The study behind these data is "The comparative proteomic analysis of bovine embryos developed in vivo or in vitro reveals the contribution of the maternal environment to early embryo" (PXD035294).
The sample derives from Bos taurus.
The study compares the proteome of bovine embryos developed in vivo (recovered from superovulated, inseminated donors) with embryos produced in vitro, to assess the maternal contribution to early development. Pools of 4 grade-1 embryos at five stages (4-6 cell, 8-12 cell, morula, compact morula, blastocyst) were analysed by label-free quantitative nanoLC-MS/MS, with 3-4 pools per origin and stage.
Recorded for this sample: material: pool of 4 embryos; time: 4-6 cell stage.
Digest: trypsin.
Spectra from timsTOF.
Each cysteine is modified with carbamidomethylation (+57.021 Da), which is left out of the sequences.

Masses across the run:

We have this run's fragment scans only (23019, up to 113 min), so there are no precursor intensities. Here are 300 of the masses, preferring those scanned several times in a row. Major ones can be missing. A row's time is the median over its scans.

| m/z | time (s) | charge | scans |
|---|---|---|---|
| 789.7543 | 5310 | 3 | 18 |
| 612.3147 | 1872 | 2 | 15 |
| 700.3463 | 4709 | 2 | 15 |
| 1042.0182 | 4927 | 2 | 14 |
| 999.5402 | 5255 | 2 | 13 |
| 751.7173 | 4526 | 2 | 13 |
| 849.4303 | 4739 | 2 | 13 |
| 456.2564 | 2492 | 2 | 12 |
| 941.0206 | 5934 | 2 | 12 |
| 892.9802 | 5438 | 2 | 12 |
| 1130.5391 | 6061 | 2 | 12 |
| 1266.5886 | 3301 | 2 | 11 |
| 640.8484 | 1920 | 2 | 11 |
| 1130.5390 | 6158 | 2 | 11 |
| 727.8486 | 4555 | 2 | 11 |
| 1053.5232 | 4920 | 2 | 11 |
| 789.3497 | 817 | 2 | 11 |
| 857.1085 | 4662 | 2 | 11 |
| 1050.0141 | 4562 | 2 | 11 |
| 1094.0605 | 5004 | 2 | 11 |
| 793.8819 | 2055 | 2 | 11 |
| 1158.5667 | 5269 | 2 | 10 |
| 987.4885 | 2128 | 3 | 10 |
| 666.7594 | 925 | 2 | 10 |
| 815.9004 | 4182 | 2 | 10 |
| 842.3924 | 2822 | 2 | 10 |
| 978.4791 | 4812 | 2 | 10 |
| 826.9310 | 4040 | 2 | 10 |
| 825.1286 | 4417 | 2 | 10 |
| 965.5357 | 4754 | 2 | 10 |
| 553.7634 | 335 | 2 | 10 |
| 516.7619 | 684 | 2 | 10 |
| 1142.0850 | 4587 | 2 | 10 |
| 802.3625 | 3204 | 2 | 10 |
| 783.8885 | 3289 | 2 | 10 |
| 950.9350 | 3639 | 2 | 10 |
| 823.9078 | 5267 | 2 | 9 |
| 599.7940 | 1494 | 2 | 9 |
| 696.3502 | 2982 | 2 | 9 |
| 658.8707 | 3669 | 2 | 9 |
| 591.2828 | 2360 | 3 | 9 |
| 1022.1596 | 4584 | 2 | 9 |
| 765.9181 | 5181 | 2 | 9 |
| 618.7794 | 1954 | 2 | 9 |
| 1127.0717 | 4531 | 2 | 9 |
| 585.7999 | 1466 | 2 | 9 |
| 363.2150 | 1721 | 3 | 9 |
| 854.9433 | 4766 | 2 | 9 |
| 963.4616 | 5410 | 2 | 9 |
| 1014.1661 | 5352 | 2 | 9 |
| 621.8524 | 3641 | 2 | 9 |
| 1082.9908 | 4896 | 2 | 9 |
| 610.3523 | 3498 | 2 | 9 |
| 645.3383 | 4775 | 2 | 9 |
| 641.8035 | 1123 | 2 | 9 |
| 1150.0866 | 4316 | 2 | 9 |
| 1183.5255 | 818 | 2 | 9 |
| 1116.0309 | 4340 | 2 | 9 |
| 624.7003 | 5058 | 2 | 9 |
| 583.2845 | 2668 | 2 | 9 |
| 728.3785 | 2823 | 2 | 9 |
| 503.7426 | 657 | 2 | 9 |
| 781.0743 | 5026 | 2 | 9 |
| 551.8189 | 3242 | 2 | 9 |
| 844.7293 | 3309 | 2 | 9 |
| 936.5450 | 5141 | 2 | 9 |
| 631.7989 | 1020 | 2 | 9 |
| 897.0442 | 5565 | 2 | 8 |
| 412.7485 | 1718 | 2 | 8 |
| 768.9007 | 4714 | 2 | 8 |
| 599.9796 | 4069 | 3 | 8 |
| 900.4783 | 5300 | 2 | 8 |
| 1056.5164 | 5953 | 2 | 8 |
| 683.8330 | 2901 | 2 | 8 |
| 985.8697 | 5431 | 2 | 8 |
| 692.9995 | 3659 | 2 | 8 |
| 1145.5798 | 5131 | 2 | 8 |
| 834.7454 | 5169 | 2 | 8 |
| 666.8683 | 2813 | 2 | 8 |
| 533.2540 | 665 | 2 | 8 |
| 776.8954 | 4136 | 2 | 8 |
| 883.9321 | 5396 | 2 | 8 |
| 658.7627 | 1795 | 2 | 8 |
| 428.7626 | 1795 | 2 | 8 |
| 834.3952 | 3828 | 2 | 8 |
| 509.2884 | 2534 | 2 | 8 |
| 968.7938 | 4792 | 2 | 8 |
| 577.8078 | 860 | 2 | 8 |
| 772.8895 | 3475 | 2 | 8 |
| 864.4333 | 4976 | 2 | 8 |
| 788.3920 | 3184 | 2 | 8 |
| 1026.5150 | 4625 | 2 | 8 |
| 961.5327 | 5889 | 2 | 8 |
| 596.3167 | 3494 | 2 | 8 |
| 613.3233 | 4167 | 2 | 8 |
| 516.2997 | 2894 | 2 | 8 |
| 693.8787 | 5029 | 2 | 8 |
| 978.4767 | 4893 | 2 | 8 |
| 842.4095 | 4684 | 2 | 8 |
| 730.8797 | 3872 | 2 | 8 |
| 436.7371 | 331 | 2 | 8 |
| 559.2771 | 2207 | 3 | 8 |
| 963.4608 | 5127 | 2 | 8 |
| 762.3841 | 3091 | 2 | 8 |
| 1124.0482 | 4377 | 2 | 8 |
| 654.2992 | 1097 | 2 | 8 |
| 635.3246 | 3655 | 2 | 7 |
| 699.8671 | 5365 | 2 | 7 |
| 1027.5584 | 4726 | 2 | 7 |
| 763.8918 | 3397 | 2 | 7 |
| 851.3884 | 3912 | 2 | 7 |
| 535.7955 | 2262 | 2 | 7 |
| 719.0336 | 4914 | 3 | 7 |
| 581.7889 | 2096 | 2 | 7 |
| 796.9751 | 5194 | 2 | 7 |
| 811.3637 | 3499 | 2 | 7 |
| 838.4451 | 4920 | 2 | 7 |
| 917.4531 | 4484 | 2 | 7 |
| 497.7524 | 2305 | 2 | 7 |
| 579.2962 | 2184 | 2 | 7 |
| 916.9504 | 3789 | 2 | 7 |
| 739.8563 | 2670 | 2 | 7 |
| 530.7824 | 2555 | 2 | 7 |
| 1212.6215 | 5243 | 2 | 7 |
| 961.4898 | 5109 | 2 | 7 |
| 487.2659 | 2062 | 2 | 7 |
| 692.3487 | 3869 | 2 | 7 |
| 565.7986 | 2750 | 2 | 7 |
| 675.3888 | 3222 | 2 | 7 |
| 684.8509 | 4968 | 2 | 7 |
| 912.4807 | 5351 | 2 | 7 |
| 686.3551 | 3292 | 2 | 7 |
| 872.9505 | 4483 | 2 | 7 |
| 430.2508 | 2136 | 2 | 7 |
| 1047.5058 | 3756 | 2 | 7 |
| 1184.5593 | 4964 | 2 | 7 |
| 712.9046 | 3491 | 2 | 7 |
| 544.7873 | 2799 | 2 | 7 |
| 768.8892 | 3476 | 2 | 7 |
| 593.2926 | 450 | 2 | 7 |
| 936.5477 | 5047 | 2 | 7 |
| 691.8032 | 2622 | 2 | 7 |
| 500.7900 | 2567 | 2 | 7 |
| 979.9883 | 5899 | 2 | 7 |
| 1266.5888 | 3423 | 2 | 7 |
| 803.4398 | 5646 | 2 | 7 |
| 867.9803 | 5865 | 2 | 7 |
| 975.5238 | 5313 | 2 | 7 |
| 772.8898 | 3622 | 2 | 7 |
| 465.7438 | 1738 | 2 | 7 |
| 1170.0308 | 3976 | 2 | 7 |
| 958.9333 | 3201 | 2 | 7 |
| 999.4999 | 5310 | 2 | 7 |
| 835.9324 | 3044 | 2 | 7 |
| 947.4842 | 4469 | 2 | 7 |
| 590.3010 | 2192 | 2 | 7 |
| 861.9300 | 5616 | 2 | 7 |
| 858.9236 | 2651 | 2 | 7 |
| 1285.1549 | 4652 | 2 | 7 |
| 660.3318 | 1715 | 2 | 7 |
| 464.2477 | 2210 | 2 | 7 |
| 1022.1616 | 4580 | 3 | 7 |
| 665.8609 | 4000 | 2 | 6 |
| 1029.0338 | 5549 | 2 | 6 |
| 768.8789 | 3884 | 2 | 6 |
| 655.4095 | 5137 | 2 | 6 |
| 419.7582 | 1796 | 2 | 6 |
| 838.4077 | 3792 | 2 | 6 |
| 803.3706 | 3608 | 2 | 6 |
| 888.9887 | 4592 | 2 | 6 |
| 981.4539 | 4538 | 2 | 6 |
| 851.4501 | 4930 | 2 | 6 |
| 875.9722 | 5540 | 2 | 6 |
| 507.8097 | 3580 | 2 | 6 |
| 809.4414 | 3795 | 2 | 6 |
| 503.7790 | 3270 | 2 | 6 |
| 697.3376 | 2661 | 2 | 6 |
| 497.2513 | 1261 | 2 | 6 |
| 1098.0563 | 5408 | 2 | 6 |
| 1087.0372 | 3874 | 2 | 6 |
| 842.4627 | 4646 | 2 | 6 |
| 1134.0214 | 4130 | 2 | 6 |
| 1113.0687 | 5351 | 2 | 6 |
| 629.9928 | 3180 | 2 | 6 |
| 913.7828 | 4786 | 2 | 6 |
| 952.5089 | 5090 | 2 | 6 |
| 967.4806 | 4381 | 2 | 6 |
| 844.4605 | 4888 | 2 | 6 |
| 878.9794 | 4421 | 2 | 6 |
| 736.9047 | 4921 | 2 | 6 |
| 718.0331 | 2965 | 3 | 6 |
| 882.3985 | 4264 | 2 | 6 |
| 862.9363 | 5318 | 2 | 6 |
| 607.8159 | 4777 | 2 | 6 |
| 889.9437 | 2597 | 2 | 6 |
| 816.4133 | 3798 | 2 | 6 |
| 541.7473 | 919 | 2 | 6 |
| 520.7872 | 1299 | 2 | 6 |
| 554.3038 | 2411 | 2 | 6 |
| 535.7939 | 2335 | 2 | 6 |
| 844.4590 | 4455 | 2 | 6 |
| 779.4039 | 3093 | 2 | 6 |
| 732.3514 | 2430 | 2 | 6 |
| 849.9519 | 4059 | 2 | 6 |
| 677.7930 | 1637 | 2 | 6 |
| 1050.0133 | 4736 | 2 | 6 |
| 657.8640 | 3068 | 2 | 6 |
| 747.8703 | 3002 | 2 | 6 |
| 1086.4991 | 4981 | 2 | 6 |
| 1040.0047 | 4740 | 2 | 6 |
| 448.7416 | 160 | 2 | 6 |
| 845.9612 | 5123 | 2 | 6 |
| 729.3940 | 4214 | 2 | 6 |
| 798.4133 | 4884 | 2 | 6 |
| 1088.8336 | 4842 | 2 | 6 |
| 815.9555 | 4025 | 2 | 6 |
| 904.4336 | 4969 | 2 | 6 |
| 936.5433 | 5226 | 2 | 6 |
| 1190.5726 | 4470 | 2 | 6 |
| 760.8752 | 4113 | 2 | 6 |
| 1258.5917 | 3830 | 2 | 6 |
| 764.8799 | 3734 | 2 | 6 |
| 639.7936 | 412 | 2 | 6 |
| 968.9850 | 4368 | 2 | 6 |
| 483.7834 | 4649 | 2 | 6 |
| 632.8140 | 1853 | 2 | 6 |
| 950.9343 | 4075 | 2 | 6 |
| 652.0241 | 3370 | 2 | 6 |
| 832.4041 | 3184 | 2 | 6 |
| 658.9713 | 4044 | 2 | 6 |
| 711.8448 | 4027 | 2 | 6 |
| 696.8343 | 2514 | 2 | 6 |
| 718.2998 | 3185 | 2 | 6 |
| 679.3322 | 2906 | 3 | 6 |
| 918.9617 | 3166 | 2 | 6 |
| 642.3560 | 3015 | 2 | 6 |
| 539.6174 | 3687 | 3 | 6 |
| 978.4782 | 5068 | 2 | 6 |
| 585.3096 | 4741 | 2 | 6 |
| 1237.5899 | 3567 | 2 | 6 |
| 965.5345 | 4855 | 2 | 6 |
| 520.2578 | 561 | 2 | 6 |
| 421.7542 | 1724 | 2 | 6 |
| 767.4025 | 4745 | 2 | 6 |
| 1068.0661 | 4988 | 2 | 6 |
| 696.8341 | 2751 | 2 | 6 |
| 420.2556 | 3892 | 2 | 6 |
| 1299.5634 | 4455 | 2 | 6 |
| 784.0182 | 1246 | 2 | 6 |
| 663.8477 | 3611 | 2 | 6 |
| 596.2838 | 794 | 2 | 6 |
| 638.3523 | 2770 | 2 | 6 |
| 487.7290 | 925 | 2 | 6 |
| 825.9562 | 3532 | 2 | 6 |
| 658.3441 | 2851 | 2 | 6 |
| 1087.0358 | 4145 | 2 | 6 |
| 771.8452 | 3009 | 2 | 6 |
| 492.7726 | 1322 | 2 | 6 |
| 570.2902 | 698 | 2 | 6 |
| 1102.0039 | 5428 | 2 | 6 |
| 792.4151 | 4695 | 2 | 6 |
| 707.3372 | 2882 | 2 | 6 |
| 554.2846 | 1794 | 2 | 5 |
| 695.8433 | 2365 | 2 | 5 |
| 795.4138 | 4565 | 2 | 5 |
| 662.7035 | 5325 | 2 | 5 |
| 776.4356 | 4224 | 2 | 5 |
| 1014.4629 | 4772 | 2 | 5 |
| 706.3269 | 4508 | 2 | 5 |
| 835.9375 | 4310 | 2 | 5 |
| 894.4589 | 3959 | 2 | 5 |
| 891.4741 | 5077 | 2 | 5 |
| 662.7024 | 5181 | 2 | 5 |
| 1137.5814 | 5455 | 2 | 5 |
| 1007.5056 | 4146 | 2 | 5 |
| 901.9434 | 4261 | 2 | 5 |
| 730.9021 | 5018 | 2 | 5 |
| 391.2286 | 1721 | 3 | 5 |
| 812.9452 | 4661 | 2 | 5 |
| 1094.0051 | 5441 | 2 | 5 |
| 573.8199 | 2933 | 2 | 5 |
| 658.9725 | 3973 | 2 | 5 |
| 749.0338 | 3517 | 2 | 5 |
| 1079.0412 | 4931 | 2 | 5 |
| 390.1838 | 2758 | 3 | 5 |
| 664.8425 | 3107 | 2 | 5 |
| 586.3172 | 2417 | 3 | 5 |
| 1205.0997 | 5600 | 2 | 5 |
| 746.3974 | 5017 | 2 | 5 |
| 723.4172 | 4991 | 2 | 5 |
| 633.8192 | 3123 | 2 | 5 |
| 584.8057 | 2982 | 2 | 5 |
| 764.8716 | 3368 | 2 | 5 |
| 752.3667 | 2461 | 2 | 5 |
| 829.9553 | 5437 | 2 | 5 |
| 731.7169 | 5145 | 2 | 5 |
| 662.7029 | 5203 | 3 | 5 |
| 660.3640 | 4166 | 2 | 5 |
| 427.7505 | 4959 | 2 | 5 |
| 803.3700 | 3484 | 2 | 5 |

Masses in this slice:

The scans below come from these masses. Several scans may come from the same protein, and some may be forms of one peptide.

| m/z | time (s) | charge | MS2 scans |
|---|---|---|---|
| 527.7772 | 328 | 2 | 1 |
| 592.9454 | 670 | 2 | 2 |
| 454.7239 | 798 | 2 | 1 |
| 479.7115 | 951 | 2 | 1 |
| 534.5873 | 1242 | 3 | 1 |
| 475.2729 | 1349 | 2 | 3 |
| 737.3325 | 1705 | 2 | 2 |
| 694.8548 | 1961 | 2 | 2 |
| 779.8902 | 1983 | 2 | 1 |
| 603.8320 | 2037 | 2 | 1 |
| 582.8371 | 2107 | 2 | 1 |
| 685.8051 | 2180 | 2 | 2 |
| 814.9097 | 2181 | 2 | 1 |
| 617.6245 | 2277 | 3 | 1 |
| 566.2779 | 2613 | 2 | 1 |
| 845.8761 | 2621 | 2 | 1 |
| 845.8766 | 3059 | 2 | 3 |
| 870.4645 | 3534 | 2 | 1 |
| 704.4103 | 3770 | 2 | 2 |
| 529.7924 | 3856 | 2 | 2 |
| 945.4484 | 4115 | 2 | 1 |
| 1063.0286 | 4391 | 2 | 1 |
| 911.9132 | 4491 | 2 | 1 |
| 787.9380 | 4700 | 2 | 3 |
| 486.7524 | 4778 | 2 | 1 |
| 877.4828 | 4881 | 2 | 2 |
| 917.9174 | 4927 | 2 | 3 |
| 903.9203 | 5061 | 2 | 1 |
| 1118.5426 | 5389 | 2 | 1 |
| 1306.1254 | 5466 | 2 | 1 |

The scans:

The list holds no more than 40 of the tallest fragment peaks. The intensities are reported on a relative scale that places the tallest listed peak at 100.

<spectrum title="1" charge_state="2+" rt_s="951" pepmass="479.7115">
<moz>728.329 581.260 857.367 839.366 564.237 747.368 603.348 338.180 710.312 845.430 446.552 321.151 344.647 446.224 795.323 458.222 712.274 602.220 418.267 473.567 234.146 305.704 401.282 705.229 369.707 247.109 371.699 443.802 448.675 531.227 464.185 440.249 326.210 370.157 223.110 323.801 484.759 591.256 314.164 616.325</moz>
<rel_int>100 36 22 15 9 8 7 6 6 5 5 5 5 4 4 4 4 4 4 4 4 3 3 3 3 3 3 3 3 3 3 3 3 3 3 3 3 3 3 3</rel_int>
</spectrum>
Assigned peaks: 321.151 = y2-NH3 | 338.180 = y2 | 564.237 = y4-NH3 | 581.260 = y4 | 710.312 = y5-H2O | 728.329 = y5 | 839.366 = y6-H2O | 857.367 = y6
Peptide: TEFNEYR
Est. probability: 99%

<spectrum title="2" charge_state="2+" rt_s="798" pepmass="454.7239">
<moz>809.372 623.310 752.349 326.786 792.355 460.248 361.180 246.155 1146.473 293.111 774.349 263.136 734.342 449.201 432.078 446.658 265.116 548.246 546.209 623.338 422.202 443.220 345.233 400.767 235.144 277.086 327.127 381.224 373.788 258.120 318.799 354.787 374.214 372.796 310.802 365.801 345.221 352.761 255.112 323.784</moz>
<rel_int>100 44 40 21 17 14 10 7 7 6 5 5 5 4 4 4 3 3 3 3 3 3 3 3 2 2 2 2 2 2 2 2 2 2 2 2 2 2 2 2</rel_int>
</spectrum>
Assigned peaks: 235.144 = internal YV-CO | 246.155 = y2 | 263.136 = internal YV | 265.116 = internal EY-CO | 293.111 = internal EY | 361.180 = y3 | 443.220 = y4-NH3 | 449.201 = b4 | 460.248 = y4 | 623.310 = y5 | 752.349 = y6 | 792.355 = y7-NH3 | 809.372 = y7
Peptide: VGEYVDAR
Est. probability: 99%

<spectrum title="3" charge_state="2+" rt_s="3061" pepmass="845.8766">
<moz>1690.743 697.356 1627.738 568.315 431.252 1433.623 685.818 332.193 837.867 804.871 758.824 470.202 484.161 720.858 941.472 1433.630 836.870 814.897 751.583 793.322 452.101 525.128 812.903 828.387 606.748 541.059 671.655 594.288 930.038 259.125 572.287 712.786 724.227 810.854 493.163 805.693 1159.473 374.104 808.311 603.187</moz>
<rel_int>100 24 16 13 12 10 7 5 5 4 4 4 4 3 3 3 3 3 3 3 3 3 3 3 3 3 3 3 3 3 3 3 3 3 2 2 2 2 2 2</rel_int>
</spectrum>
Assigned peaks: 332.193 = y3 | 431.252 = y4 | 470.202 = b4-H2O | 568.315 = y5 | 697.356 = y6 | 828.387 = y7 | 836.870 = p-H2O(2+) | 941.472 = y8 | 1433.630 = y12 | 1690.743 = p
Peptide: AWTEM[Oxidation]DIMEHVGQK
Est. probability: 90%

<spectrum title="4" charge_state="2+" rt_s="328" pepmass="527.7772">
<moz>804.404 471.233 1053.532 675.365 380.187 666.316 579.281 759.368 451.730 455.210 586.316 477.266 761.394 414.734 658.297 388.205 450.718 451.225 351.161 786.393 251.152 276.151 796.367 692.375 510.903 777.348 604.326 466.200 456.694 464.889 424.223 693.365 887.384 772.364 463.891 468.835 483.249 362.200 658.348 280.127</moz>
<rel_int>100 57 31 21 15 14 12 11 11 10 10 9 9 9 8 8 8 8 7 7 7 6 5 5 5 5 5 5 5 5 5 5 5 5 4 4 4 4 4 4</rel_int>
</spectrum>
Assigned peaks: 251.152 = b2 | 276.151 = y2 | 380.187 = b3 | 451.225 = b4 | 466.200 = internal HEAQ | 471.233 = y8(2+) | 579.281 = b5 | 586.316 = y5-H2O | 604.326 = y5 | 658.348 = y6-NH3 | 675.365 = y6 | 692.375 = b6 | 761.394 = b7-H2O | 786.393 = y7-H2O | 804.404 = y7
Peptide: LHEAQLSEK
Est. probability: 99%

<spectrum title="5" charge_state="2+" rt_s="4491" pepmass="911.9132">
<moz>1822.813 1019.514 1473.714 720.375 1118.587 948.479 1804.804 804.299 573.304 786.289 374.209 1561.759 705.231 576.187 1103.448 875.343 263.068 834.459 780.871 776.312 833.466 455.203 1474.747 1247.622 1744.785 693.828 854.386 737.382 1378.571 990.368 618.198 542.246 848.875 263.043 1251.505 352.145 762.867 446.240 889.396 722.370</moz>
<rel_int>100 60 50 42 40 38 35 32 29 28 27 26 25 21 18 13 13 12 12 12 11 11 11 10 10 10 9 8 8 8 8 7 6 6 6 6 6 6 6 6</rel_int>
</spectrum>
Assigned peaks: 263.068 = b2 | 374.209 = y3 | 573.304 = y5 | 576.187 = b5 | 705.231 = b6 | 720.375 = y6 | 780.871 = y14(2+) | 786.289 = b7-H2O | 804.299 = b7 | 833.466 = y7 | 854.386 = y15(2+) | 875.343 = b8 | 948.479 = y8 | 990.368 = b9 | 1019.514 = y9 | 1103.448 = b10 | 1118.587 = y10 | 1247.622 = y11 | 1378.571 = b12 | 1473.714 = y13 | 1822.813 = p
Peptide: DM[Oxidation]SPEEVADLFQAAQR
Est. probability: 99%

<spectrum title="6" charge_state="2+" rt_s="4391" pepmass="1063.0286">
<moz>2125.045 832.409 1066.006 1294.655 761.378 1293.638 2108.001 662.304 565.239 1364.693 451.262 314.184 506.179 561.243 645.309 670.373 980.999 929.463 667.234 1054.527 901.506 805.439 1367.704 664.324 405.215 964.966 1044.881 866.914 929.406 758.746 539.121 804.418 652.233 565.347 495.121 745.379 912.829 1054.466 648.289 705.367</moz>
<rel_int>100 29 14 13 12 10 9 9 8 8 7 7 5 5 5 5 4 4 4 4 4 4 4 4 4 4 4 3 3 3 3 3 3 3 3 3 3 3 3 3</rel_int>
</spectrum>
Assigned peaks: 451.262 = y3 | 662.304 = b6 | 761.378 = b7 | 804.418 = a8 | 832.409 = b8 | 929.463 = b9 | 1054.527 = p-NH3(2+) | 1293.638 = y10 | 1364.693 = y11 | 2125.045 = p
Peptide: LAQGEYVAPEM[Oxidation]IENIYIR
Est. probability: 90%

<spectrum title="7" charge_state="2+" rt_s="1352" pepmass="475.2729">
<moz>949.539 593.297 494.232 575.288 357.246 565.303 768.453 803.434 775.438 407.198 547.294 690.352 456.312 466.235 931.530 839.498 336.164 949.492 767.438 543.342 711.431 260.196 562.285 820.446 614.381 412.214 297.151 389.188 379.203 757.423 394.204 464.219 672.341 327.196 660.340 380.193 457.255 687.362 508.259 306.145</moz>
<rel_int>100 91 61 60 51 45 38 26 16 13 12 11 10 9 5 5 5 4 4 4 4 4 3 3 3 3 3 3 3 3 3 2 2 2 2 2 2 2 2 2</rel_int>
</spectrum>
Assigned peaks: none made
Peptide: no reliable match

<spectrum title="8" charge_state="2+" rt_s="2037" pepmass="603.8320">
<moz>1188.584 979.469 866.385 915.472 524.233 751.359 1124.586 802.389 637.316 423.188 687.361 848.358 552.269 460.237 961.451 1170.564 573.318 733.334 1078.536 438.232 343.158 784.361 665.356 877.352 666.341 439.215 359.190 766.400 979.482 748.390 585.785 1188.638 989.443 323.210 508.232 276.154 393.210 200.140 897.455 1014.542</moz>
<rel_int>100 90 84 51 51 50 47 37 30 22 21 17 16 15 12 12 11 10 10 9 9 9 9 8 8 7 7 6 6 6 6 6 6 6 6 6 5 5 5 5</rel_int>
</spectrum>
Assigned peaks: 200.140 = a2 | 323.210 = b3-H2O | 1014.542 = b8-H2O
Peptide: LNLYRRSER
Est. probability: 30%
Alternative assignments: KEAVERFAEK [15%]; something else [55%]
Another sequence also explains some of the peaks.

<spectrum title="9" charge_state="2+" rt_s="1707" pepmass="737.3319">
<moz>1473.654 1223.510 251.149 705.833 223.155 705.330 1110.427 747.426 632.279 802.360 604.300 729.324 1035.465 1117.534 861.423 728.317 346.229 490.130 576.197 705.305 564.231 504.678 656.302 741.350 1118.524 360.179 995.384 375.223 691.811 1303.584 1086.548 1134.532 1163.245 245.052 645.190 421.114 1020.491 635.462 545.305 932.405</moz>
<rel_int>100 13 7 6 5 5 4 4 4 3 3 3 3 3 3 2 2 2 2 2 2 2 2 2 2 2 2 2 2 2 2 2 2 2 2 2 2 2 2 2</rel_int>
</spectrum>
Assigned peaks: 223.155 = a2 | 251.149 = b2 | 346.229 = b3-H2O | 604.300 = y5 | 728.317 = p-H2O(2+) | 1110.427 = y9 | 1223.510 = y10
Peptide: HLIDEM[Oxidation]DLNSDR
Est. probability: 90%

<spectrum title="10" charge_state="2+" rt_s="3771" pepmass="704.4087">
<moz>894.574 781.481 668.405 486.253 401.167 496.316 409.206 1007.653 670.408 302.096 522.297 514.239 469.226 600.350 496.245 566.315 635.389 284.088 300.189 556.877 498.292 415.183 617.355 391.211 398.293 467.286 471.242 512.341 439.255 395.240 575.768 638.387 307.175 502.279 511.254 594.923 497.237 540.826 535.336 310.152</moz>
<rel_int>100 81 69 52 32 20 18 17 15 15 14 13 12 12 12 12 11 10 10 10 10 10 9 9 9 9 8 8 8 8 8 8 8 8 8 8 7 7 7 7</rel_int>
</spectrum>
Assigned peaks: 284.088 = internal GED-H2O | 302.096 = internal GED | 401.167 = b4 | 415.183 = internal GEDI | 471.242 = internal EDIL | 486.253 = a5 | 496.245 = b5-H2O | 496.316 = y4 | 514.239 = b5 | 617.355 = y11-H2O(2+) | 668.405 = y6 | 781.481 = y7 | 894.574 = y8 | 1007.653 = y9
Peptide: VGEDILITAHVLK
Est. probability: 90%

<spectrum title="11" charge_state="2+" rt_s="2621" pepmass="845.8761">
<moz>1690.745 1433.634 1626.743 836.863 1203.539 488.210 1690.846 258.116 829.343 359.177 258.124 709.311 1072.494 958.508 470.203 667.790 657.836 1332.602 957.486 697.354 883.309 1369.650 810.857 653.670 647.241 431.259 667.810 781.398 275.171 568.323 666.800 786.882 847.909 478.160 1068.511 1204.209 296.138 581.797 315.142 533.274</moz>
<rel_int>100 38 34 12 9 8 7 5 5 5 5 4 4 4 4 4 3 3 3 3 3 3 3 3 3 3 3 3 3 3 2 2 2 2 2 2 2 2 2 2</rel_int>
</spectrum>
Same precursor as scan 3, but 7 min earlier. A modification may sit on another residue here, which would move the fragments between the two sites. The peaks in common include scan 3's y4, y5, y6 and y12.
Assigned peaks: 258.124 = b2 | 275.171 = y2 | 359.177 = b3 | 431.259 = y4 | 470.203 = b4-H2O | 488.210 = b4 | 568.323 = y5 | 666.800 = y11(2+) | 697.354 = y6 | 829.343 = b7-H2O | 836.863 = p-H2O(2+) | 957.486 = y8 | 1072.494 = y9 | 1203.539 = y10 | 1332.602 = y11 | 1433.634 = y12 | 1690.745 = p
Peptide: AWTEMDIM[Oxidation]EHVGQK
Est. probability: 99%

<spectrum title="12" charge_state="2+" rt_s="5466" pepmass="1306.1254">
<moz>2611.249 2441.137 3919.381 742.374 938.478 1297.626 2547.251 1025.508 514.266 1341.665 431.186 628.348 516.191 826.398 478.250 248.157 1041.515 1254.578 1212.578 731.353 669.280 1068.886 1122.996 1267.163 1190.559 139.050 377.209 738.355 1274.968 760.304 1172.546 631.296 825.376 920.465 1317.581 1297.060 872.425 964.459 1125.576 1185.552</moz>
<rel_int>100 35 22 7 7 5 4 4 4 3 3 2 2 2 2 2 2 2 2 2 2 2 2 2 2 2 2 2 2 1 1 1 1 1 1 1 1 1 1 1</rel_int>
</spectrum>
Assigned peaks: 248.157 = y2 | 478.250 = y4 | 514.266 = b5 | 738.355 = y6 | 742.374 = b7 | 920.465 = y8-H2O | 938.478 = y8 | 1025.508 = y9 | 1041.515 = b10 | 1122.996 = y20(2+) | 1172.546 = y21(2+) | 1212.578 = y22-NH3(2+) | 1297.626 = p-NH3(2+) | 2441.137 = y22 | 2611.249 = p
Peptide: AVPVM[Oxidation]LDDLATETDVSLSM[Oxidation]LTETK
Est. probability: 90%

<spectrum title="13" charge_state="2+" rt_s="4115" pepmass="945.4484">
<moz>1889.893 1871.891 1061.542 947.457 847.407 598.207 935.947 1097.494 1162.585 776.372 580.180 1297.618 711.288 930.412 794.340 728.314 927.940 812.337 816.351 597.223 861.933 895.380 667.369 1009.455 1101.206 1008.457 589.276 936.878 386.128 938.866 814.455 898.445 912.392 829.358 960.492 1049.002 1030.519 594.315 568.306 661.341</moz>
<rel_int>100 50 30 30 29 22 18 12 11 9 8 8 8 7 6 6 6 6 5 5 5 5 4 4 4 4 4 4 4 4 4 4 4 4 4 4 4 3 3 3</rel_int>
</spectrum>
Assigned peaks: 597.223 = b5-H2O | 598.207 = b5-NH3 | 661.341 = y6 | 711.288 = b6-NH3 | 728.314 = b6 | 776.372 = y7 | 812.337 = b7-NH3 | 829.358 = b7 | 847.407 = y8 | 912.392 = b8-H2O | 930.412 = b8 | 960.492 = y9 | 1061.542 = y10 | 1097.494 = b10-NH3 | 1162.585 = y11 | 1889.893 = p
Peptide: QQNDELTTLADDAQSLK
Est. probability: 90%

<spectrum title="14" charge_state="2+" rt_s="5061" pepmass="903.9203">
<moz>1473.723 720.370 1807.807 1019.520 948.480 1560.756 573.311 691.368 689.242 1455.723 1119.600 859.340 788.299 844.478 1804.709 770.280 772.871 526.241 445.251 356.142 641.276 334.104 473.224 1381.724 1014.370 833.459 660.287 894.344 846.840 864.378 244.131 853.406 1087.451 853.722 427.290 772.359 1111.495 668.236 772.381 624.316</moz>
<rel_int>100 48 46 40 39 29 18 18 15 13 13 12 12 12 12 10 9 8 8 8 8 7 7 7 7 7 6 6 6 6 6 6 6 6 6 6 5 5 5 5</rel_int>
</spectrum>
Against scan 5, this peptide measures about 15.99 Da lighter. The peaks in common include scan 5's y5, y6, y7, y8, y9 and y13. Moved by the same mass: that scan's b6 to 689.242, b7 to 788.299, b8 to 859.340, b10 to 1087.451.
Assigned peaks: 334.104 = b3 | 356.142 = internal PEE | 445.251 = y4 | 573.311 = y5 | 624.316 = y11(2+) | 641.276 = internal PEEVAD | 689.242 = b6 | 720.370 = y6 | 772.381 = y14-NH3(2+) | 788.299 = b7 | 833.459 = y7 | 859.340 = b8 | 948.480 = y8 | 1019.520 = y9 | 1087.451 = b10 | 1455.723 = y13-H2O | 1473.723 = y13 | 1560.756 = y14
Peptide: DMSPEEVADLFQAAQR
Est. probability: 99%

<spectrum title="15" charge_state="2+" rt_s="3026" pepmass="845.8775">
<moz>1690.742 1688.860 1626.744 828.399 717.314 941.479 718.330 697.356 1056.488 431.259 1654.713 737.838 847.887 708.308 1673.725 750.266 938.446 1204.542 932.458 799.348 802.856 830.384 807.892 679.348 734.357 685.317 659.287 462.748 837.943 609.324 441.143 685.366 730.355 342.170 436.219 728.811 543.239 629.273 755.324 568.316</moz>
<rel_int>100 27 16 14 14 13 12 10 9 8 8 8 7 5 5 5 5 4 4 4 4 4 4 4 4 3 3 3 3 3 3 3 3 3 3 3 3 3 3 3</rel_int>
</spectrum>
Same precursor as scan 3. Recurring here: that scan's y4, y5, y6, y7 and y8.
Assigned peaks: 431.259 = y4 | 568.316 = y5 | 679.348 = y6-H2O | 685.317 = y12-CH4SO(2+) | 697.356 = y6 | 708.308 = y12-H2O(2+) | 717.314 = y12(2+) | 750.266 = b6 | 828.399 = y7 | 941.479 = y8 | 1056.488 = y9 | 1690.742 = p
Peptide: AWTEM[Oxidation]DIMEHVGQK
Est. probability: 90%

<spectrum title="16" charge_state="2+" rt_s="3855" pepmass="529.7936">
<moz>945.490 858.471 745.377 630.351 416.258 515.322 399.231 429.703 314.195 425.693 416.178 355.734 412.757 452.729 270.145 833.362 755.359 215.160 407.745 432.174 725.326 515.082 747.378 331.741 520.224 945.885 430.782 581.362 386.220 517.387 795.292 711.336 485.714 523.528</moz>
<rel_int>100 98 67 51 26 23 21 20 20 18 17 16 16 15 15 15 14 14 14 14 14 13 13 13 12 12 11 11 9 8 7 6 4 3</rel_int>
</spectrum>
Assigned peaks: 399.231 = y3-NH3 | 416.258 = y3 | 515.322 = y4 | 630.351 = y5 | 745.377 = y6 | 945.490 = y8
Peptide: LSLDDVLQR
Est. probability: 99%

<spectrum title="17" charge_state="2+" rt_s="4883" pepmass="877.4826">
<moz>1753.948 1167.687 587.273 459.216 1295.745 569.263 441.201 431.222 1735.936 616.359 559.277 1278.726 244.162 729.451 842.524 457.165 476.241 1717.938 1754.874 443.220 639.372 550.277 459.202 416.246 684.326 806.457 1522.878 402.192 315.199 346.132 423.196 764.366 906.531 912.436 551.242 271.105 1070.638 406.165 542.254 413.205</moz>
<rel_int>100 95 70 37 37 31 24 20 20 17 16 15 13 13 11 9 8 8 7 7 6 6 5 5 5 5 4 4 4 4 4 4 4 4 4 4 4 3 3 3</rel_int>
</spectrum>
Assigned peaks: 244.162 = y2 | 271.105 = b4-H2O | 315.199 = y3 | 346.132 = b5 | 416.246 = y4 | 431.222 = a6 | 441.201 = b6-H2O | 459.216 = b6 | 559.277 = a7 | 569.263 = b7-H2O | 587.273 = b7 | 616.359 = y6 | 639.372 = y12-H2O(2+) | 684.326 = b8 | 729.451 = y7 | 842.524 = y8 | 912.436 = b10 | 1070.638 = y10 | 1167.687 = y11 | 1278.726 = y12-NH3 | 1295.745 = y12 | 1522.878 = y15 | 1753.948 = p
Peptide: GSSGGIQPDLLISLTAPK
Est. probability: 99%

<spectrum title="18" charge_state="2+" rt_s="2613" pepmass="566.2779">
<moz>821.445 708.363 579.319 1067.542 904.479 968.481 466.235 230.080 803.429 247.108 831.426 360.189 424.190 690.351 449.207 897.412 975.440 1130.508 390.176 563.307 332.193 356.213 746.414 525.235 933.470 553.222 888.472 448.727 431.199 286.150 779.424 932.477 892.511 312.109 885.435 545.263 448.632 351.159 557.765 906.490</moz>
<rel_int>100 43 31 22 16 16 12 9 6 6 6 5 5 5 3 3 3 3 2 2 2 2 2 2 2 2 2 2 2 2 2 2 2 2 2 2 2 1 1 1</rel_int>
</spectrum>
Assigned peaks: 286.150 = y2-NH3 | 356.213 = internal LEL | 360.189 = b3-CH4SO | 424.190 = b3 | 449.207 = y3-NH3 | 466.235 = y3 | 525.235 = a4 | 553.222 = b4 | 557.765 = p-NH3(2+) | 579.319 = y4 | 690.351 = y5-H2O | 708.363 = y5 | 803.429 = y6-H2O | 821.445 = y6 | 904.479 = y7-CH4SO | 968.481 = y7
Peptide: YM[Oxidation]LELYQR
Est. probability: 99%

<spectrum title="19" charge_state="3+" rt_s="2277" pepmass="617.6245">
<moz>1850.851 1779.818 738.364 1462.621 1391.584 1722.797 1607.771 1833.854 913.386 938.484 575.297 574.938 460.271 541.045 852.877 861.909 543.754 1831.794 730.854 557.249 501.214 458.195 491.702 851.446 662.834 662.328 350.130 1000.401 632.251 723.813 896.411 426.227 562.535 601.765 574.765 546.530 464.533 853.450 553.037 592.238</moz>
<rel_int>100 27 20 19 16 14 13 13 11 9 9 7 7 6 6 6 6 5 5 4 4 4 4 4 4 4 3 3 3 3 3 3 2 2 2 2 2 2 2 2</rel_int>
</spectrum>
Assigned peaks: 350.130 = internal YDA | 426.227 = y7(2+) | 460.271 = y4 | 491.702 = b9-H2O(2+) | 557.249 = b10(2+) | 574.938 = y14(3+) | 575.297 = y5 | 662.328 = y11(2+) | 662.834 = y11(2+) M+1 | 730.854 = y12(2+) | 738.364 = y6 | 851.446 = y7 | 852.877 = b15(2+) | 861.909 = y14(2+) | 913.386 = b8 | 938.484 = y8 | 1000.401 = b9 | 1391.584 = b12 | 1462.621 = b13 | 1607.771 = y13 | 1722.797 = y14 | 1779.818 = y15 | 1850.851 = p
Peptide: AGDFHRNDSIYDALEK
Est. probability: 99%

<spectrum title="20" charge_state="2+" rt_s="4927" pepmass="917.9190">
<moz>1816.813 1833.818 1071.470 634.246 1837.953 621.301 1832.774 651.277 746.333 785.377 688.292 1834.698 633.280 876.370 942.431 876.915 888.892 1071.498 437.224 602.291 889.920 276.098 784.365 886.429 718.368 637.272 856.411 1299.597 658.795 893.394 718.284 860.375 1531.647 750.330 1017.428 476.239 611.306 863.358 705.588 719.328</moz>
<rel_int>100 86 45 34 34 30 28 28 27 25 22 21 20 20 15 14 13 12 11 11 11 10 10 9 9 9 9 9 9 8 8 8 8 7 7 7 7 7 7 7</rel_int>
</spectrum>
Assigned peaks: 276.098 = b2 | 621.301 = y5 | 633.280 = b5-H2O | 634.246 = b5-NH3 | 651.277 = b5 | 746.333 = b6-H2O | 784.365 = y6 | 876.370 = b7-NH3 | 893.394 = b7 | 942.431 = y8 | 1071.498 = y9 | 1299.597 = y11
Peptide: QM[Oxidation]LFDLESAYNAFNR
Est. probability: 99%

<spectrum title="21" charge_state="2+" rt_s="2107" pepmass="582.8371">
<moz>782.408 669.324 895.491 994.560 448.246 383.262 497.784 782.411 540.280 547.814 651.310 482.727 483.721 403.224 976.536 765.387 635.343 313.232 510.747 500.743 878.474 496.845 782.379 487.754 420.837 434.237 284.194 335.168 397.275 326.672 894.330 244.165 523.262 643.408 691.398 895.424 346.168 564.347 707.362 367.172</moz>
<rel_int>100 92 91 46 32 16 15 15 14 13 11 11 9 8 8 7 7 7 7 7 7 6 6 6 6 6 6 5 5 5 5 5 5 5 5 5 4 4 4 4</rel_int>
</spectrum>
Assigned peaks: 335.168 = y5(2+) | 383.262 = b4 | 403.224 = y3 | 448.246 = y7(2+) | 497.784 = y8(2+) | 523.262 = y4-NH3 | 540.280 = y4 | 651.310 = y5-H2O | 669.324 = y5 | 765.387 = y6-NH3 | 782.411 = y6 | 878.474 = y7-NH3 | 895.491 = y7 | 976.536 = y8-H2O | 994.560 = y8
Peptide: AVVLLEHVER
Est. probability: 99%

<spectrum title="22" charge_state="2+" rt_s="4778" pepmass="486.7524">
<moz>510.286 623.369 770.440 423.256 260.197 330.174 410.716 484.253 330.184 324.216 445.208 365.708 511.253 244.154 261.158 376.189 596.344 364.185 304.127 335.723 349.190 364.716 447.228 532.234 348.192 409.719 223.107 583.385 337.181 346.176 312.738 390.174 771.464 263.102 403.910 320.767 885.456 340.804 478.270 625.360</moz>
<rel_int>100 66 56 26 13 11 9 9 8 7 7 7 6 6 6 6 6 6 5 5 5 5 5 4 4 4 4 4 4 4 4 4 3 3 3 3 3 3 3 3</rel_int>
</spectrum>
Assigned peaks: 260.197 = y2 | 261.158 = internal FI | 263.102 = internal DF | 364.185 = internal ISY | 423.256 = y3 | 445.208 = b4-H2O | 510.286 = y4 | 511.253 = internal FISY | 532.234 = b5-H2O | 623.369 = y5 | 770.440 = y6 | 885.456 = y7
Peptide: SDFISYLK
Est. probability: 99%

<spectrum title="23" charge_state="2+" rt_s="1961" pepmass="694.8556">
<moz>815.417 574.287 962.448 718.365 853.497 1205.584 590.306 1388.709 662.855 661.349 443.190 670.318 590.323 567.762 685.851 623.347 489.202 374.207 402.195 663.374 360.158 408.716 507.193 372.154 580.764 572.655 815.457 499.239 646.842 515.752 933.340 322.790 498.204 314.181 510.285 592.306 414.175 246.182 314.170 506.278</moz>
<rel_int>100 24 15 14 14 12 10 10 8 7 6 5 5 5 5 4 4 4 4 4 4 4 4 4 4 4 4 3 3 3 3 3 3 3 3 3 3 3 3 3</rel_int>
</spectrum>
Assigned peaks: 246.182 = y2 | 314.170 = b3 | 510.285 = b5-CH4SO | 574.287 = b5 | 590.306 = y6 | 661.349 = y7 | 662.855 = p-CH4SO(2+) | 685.851 = p-H2O(2+) | 718.365 = y8 | 815.417 = y9 | 962.448 = y10
Peptide: IAELM[Oxidation]PGASGAEVK
Est. probability: 99%

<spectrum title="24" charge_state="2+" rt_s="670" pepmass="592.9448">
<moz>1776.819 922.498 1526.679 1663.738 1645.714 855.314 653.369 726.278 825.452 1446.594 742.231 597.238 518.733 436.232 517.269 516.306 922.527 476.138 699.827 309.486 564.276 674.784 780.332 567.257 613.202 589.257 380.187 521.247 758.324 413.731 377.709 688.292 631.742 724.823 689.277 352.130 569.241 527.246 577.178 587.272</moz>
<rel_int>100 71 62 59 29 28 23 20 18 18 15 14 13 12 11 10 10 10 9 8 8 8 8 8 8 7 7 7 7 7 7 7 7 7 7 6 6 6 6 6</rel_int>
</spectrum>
Assigned peaks: none made
Peptide: none found

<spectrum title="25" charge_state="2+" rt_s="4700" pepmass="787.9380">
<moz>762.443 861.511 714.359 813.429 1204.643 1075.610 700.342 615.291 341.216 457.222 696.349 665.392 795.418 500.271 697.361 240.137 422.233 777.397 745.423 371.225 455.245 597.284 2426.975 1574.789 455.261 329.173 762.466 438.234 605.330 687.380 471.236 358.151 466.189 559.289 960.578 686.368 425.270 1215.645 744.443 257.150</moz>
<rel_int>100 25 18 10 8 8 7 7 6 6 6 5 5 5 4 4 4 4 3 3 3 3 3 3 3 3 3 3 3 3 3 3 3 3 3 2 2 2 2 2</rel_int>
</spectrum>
Assigned peaks: 341.216 = y3 | 371.225 = b4 | 422.233 = internal PPIN | 438.234 = y4-NH3 | 455.261 = y4 | 457.222 = internal LEDV | 500.271 = b5 | 597.284 = b6-H2O | 615.291 = b6 | 665.392 = y6 | 686.368 = a7 | 696.349 = b7-H2O | 714.359 = b7 | 745.423 = y7-NH3 | 762.443 = y7 | 795.418 = b8-H2O | 813.429 = b8 | 861.511 = y8 | 960.578 = y9 | 1075.610 = y10 | 1204.643 = y11
Peptide: GSLLEDVVPPINPPK
Est. probability: 99%

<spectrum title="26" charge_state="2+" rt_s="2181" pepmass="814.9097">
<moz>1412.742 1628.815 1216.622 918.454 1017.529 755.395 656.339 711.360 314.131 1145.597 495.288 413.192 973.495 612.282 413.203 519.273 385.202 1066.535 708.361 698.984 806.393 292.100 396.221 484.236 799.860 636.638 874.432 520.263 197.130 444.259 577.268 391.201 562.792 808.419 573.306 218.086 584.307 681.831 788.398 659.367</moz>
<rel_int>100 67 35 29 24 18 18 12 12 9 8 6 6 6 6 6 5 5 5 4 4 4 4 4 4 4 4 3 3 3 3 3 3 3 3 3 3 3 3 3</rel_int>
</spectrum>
Assigned peaks: 314.131 = b3 | 385.202 = a4 | 396.221 = internal PVAQ | 413.203 = b4 | 484.236 = b5 | 495.288 = internal PVAQV | 519.273 = y5 | 573.306 = y10(2+) | 612.282 = b6 | 656.339 = y6 | 711.360 = b7 | 755.395 = y7 | 806.393 = p-NH3(2+) | 874.432 = b8 | 918.454 = y8 | 973.495 = b9 | 1017.529 = y9 | 1145.597 = y10 | 1216.622 = y11 | 1412.742 = y13 | 1628.815 = p
Peptide: SEPVAQVYVHGDSLK
Est. probability: 99%

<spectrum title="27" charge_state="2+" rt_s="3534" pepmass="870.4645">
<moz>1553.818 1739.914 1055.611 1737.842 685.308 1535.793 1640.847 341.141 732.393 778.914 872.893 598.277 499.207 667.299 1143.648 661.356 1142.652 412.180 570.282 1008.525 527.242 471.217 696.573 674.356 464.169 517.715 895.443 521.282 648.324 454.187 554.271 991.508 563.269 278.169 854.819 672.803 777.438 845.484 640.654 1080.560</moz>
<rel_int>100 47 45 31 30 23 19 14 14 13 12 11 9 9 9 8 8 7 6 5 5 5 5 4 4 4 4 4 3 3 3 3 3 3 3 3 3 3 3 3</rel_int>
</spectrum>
Assigned peaks: 341.141 = internal PQD | 412.180 = internal PQDA | 499.207 = internal PQDAS | 527.242 = b5 | 570.282 = a6 | 598.277 = b6 | 661.356 = y6 | 667.299 = b7-H2O | 685.308 = b7 | 732.393 = y7 | 845.484 = y8 | 895.443 = b9 | 991.508 = b10-NH3 | 1008.525 = b10 | 1055.611 = y10 | 1535.793 = y15-H2O | 1553.818 = y15 | 1640.847 = y16 | 1739.914 = p
Peptide: VSPQDASPLLANGTLTR
Est. probability: 99%

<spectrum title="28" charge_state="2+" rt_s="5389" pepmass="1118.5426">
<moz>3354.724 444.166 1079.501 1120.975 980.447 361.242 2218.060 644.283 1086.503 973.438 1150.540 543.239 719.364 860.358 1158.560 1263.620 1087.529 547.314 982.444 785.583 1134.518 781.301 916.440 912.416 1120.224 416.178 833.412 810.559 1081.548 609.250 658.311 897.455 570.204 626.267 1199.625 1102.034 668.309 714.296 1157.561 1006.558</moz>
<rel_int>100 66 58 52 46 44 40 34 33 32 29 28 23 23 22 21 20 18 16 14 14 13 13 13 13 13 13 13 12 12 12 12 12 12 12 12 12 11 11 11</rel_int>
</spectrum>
Assigned peaks: 361.242 = y3 | 444.166 = b4 | 543.239 = b5 | 547.314 = y4 | 626.267 = b6-H2O | 644.283 = b6 | 714.296 = b7-NH3 | 719.364 = y6 | 833.412 = y7 | 860.358 = b8 | 916.440 = y8-CH4SO | 973.438 = b9 | 980.447 = y8 | 1079.501 = y9 | 1086.503 = b10 | 1150.540 = y10 | 1157.561 = b11 | 1199.625 = y11-CH4SO | 1263.620 = y11
Peptide: NDDVVTSELLAVM[Oxidation]NGDWTLK
Est. probability: 99%

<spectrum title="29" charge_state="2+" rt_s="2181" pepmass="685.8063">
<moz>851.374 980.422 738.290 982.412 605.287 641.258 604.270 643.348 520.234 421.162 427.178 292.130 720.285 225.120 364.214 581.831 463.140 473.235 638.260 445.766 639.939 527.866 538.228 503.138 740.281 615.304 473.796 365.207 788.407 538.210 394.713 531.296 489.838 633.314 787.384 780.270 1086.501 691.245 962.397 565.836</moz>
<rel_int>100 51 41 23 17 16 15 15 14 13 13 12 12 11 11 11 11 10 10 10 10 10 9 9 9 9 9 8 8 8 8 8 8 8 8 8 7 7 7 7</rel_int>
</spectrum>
Assigned peaks: 292.130 = b3 | 520.234 = b5 | 538.210 = y4 | 615.304 = b6-H2O | 633.314 = b6 | 720.285 = y6-H2O | 738.290 = y6 | 851.374 = y7 | 962.397 = y8-H2O | 980.422 = y8
Peptide: GYAVELAEDM[Oxidation]EK
Est. probability: 90%

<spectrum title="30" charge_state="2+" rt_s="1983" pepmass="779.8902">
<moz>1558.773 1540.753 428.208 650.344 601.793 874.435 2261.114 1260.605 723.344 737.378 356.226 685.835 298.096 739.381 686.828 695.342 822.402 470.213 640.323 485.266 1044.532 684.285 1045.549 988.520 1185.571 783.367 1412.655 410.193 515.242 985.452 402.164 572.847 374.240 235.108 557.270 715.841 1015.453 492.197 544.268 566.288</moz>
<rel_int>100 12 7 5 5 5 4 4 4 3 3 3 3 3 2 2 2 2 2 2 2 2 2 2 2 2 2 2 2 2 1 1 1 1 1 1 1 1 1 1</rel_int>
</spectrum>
Assigned peaks: 356.226 = y3-H2O | 374.240 = y3 | 410.193 = b4-H2O | 428.208 = b4 | 485.266 = y4-H2O | 515.242 = b5 | 566.288 = y10(2+) | 650.344 = y5 | 685.835 = y12-H2O(2+) | 723.344 = y13(2+) | 737.378 = y6 | 822.402 = b8 | 874.435 = y7 | 1044.532 = y9 | 1260.605 = y11 | 1412.655 = b13 | 1558.773 = p
Peptide: LGQESGLHSFEQVK
Est. probability: 99%

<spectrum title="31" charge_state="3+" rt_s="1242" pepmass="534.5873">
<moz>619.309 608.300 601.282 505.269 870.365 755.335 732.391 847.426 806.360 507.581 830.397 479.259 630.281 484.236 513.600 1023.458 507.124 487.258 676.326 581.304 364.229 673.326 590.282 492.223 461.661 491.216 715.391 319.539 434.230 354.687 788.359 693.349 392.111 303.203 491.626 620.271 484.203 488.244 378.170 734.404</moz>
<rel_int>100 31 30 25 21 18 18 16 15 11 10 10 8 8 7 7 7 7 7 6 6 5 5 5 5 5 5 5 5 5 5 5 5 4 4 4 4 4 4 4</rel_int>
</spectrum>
Assigned peaks: 364.229 = b3 | 378.170 = b6(2+) | 392.111 = internal DEM[Oxidation] | 479.259 = b4 | 487.258 = y4-H2O | 488.244 = y4-NH3 | 492.223 = b8(2+) | 505.269 = y4 | 590.282 = b5-H2O | 608.300 = b5 | 619.309 = y5 | 732.391 = y6 | 755.335 = b6 | 806.360 = b7-CH4SO | 830.397 = y7-NH3 | 847.426 = y7 | 870.365 = b7
Peptide: HLIDEM[Oxidation]DLNSDRK
Est. probability: 99%

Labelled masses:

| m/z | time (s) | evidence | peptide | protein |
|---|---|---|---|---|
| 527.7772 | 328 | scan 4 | LHEAQLSEK | NUP155 |
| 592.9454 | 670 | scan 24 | unassigned | - |
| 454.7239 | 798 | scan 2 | VGEYVDAR | UHRF1 |
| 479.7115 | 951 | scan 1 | TEFNEYR | PIWIL3 |
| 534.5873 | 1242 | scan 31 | HLIDEM[Oxidation]DLNSDRK | RCN2 |
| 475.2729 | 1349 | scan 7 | unassigned | - |
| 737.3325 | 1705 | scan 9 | HLIDEM[Oxidation]DLNSDR | RCN2 |
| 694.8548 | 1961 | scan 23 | IAELM[Oxidation]PGASGAEVK | PSMC5 |
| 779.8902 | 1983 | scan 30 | LGQESGLHSFEQVK | ACSL6 |
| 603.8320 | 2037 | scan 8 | LNLYRRSER (only a guess) | - |
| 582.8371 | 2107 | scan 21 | AVVLLEHVER | ACSL6 |
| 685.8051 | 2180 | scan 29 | GYAVELAEDM[Oxidation]EK | TDRKH |
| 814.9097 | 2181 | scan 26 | SEPVAQVYVHGDSLK | ACSL6 |
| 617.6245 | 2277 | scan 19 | AGDFHRNDSIYDALEK | FHIT |
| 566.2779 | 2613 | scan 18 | YM[Oxidation]LELYQR | BMP15 |
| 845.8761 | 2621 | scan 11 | AWTEMDIM[Oxidation]EHVGQK | BMP15 |
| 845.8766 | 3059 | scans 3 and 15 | AWTEM[Oxidation]DIMEHVGQK | BMP15 |
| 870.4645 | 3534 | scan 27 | VSPQDASPLLANGTLTR | CTNND1 |
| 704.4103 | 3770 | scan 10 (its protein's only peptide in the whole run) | VGEDILITAHVLK | ACOT13 (rests on one peptide) |
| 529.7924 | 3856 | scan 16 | LSLDDVLQR | CAD |
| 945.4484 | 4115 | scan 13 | QQNDELTTLADDAQSLK | HOOK3 |
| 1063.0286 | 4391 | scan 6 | LAQGEYVAPEM[Oxidation]IENIYIR | ACSL6 |
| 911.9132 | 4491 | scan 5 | DM[Oxidation]SPEEVADLFQAAQR | FHIT |
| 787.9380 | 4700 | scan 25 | GSLLEDVVPPINPPK | CLGN |
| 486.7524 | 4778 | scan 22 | SDFISYLK | PDIA3 |
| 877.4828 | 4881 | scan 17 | GSSGGIQPDLLISLTAPK | NAXE |
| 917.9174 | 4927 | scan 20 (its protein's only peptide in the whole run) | QM[Oxidation]LFDLESAYNAFNR | VPS28 (rests on one peptide) |
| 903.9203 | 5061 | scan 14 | DMSPEEVADLFQAAQR | FHIT |
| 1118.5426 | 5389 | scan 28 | NDDVVTSELLAVM[Oxidation]NGDWTLK | PTGFRN |
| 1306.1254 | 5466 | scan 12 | AVPVM[Oxidation]LDDLATETDVSLSM[Oxidation]LTETK | TDRKH |

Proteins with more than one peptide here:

- Scans 3, 11, 15 and 18: 2 peptides of Bone morphogenetic protein 15 (BMP15, Q6PX77). These scans cover residues 69-76 and 180-193 of its 394 residues.
- Scans 5, 14 and 19: 2 peptides of Bis(5'-adenosyl)-triphosphatase (FHIT, Q1KZG4). These scans cover residues 49-64 and 104-119 of its 149 residues.
- Scans 6, 21, 26 and 30: 4 peptides of Long-chain-fatty-acid--CoA ligase (ACSL6, A0A3Q1NEA4). These scans cover residues 231-240, 655-687 and 734-747 of its 790 residues.
- Scans 9 and 31: 2 peptides of Reticulocalbin-2 (RCN2, Q0VCQ9). These scans cover residues 270-282 of its 317 residues.
- Scans 12 and 29: 2 peptides of Tudor and KH domain-containing protein (TDRKH, A0AAA9SM86). These scans cover residues 507-518 and 521-544 of its 577 residues.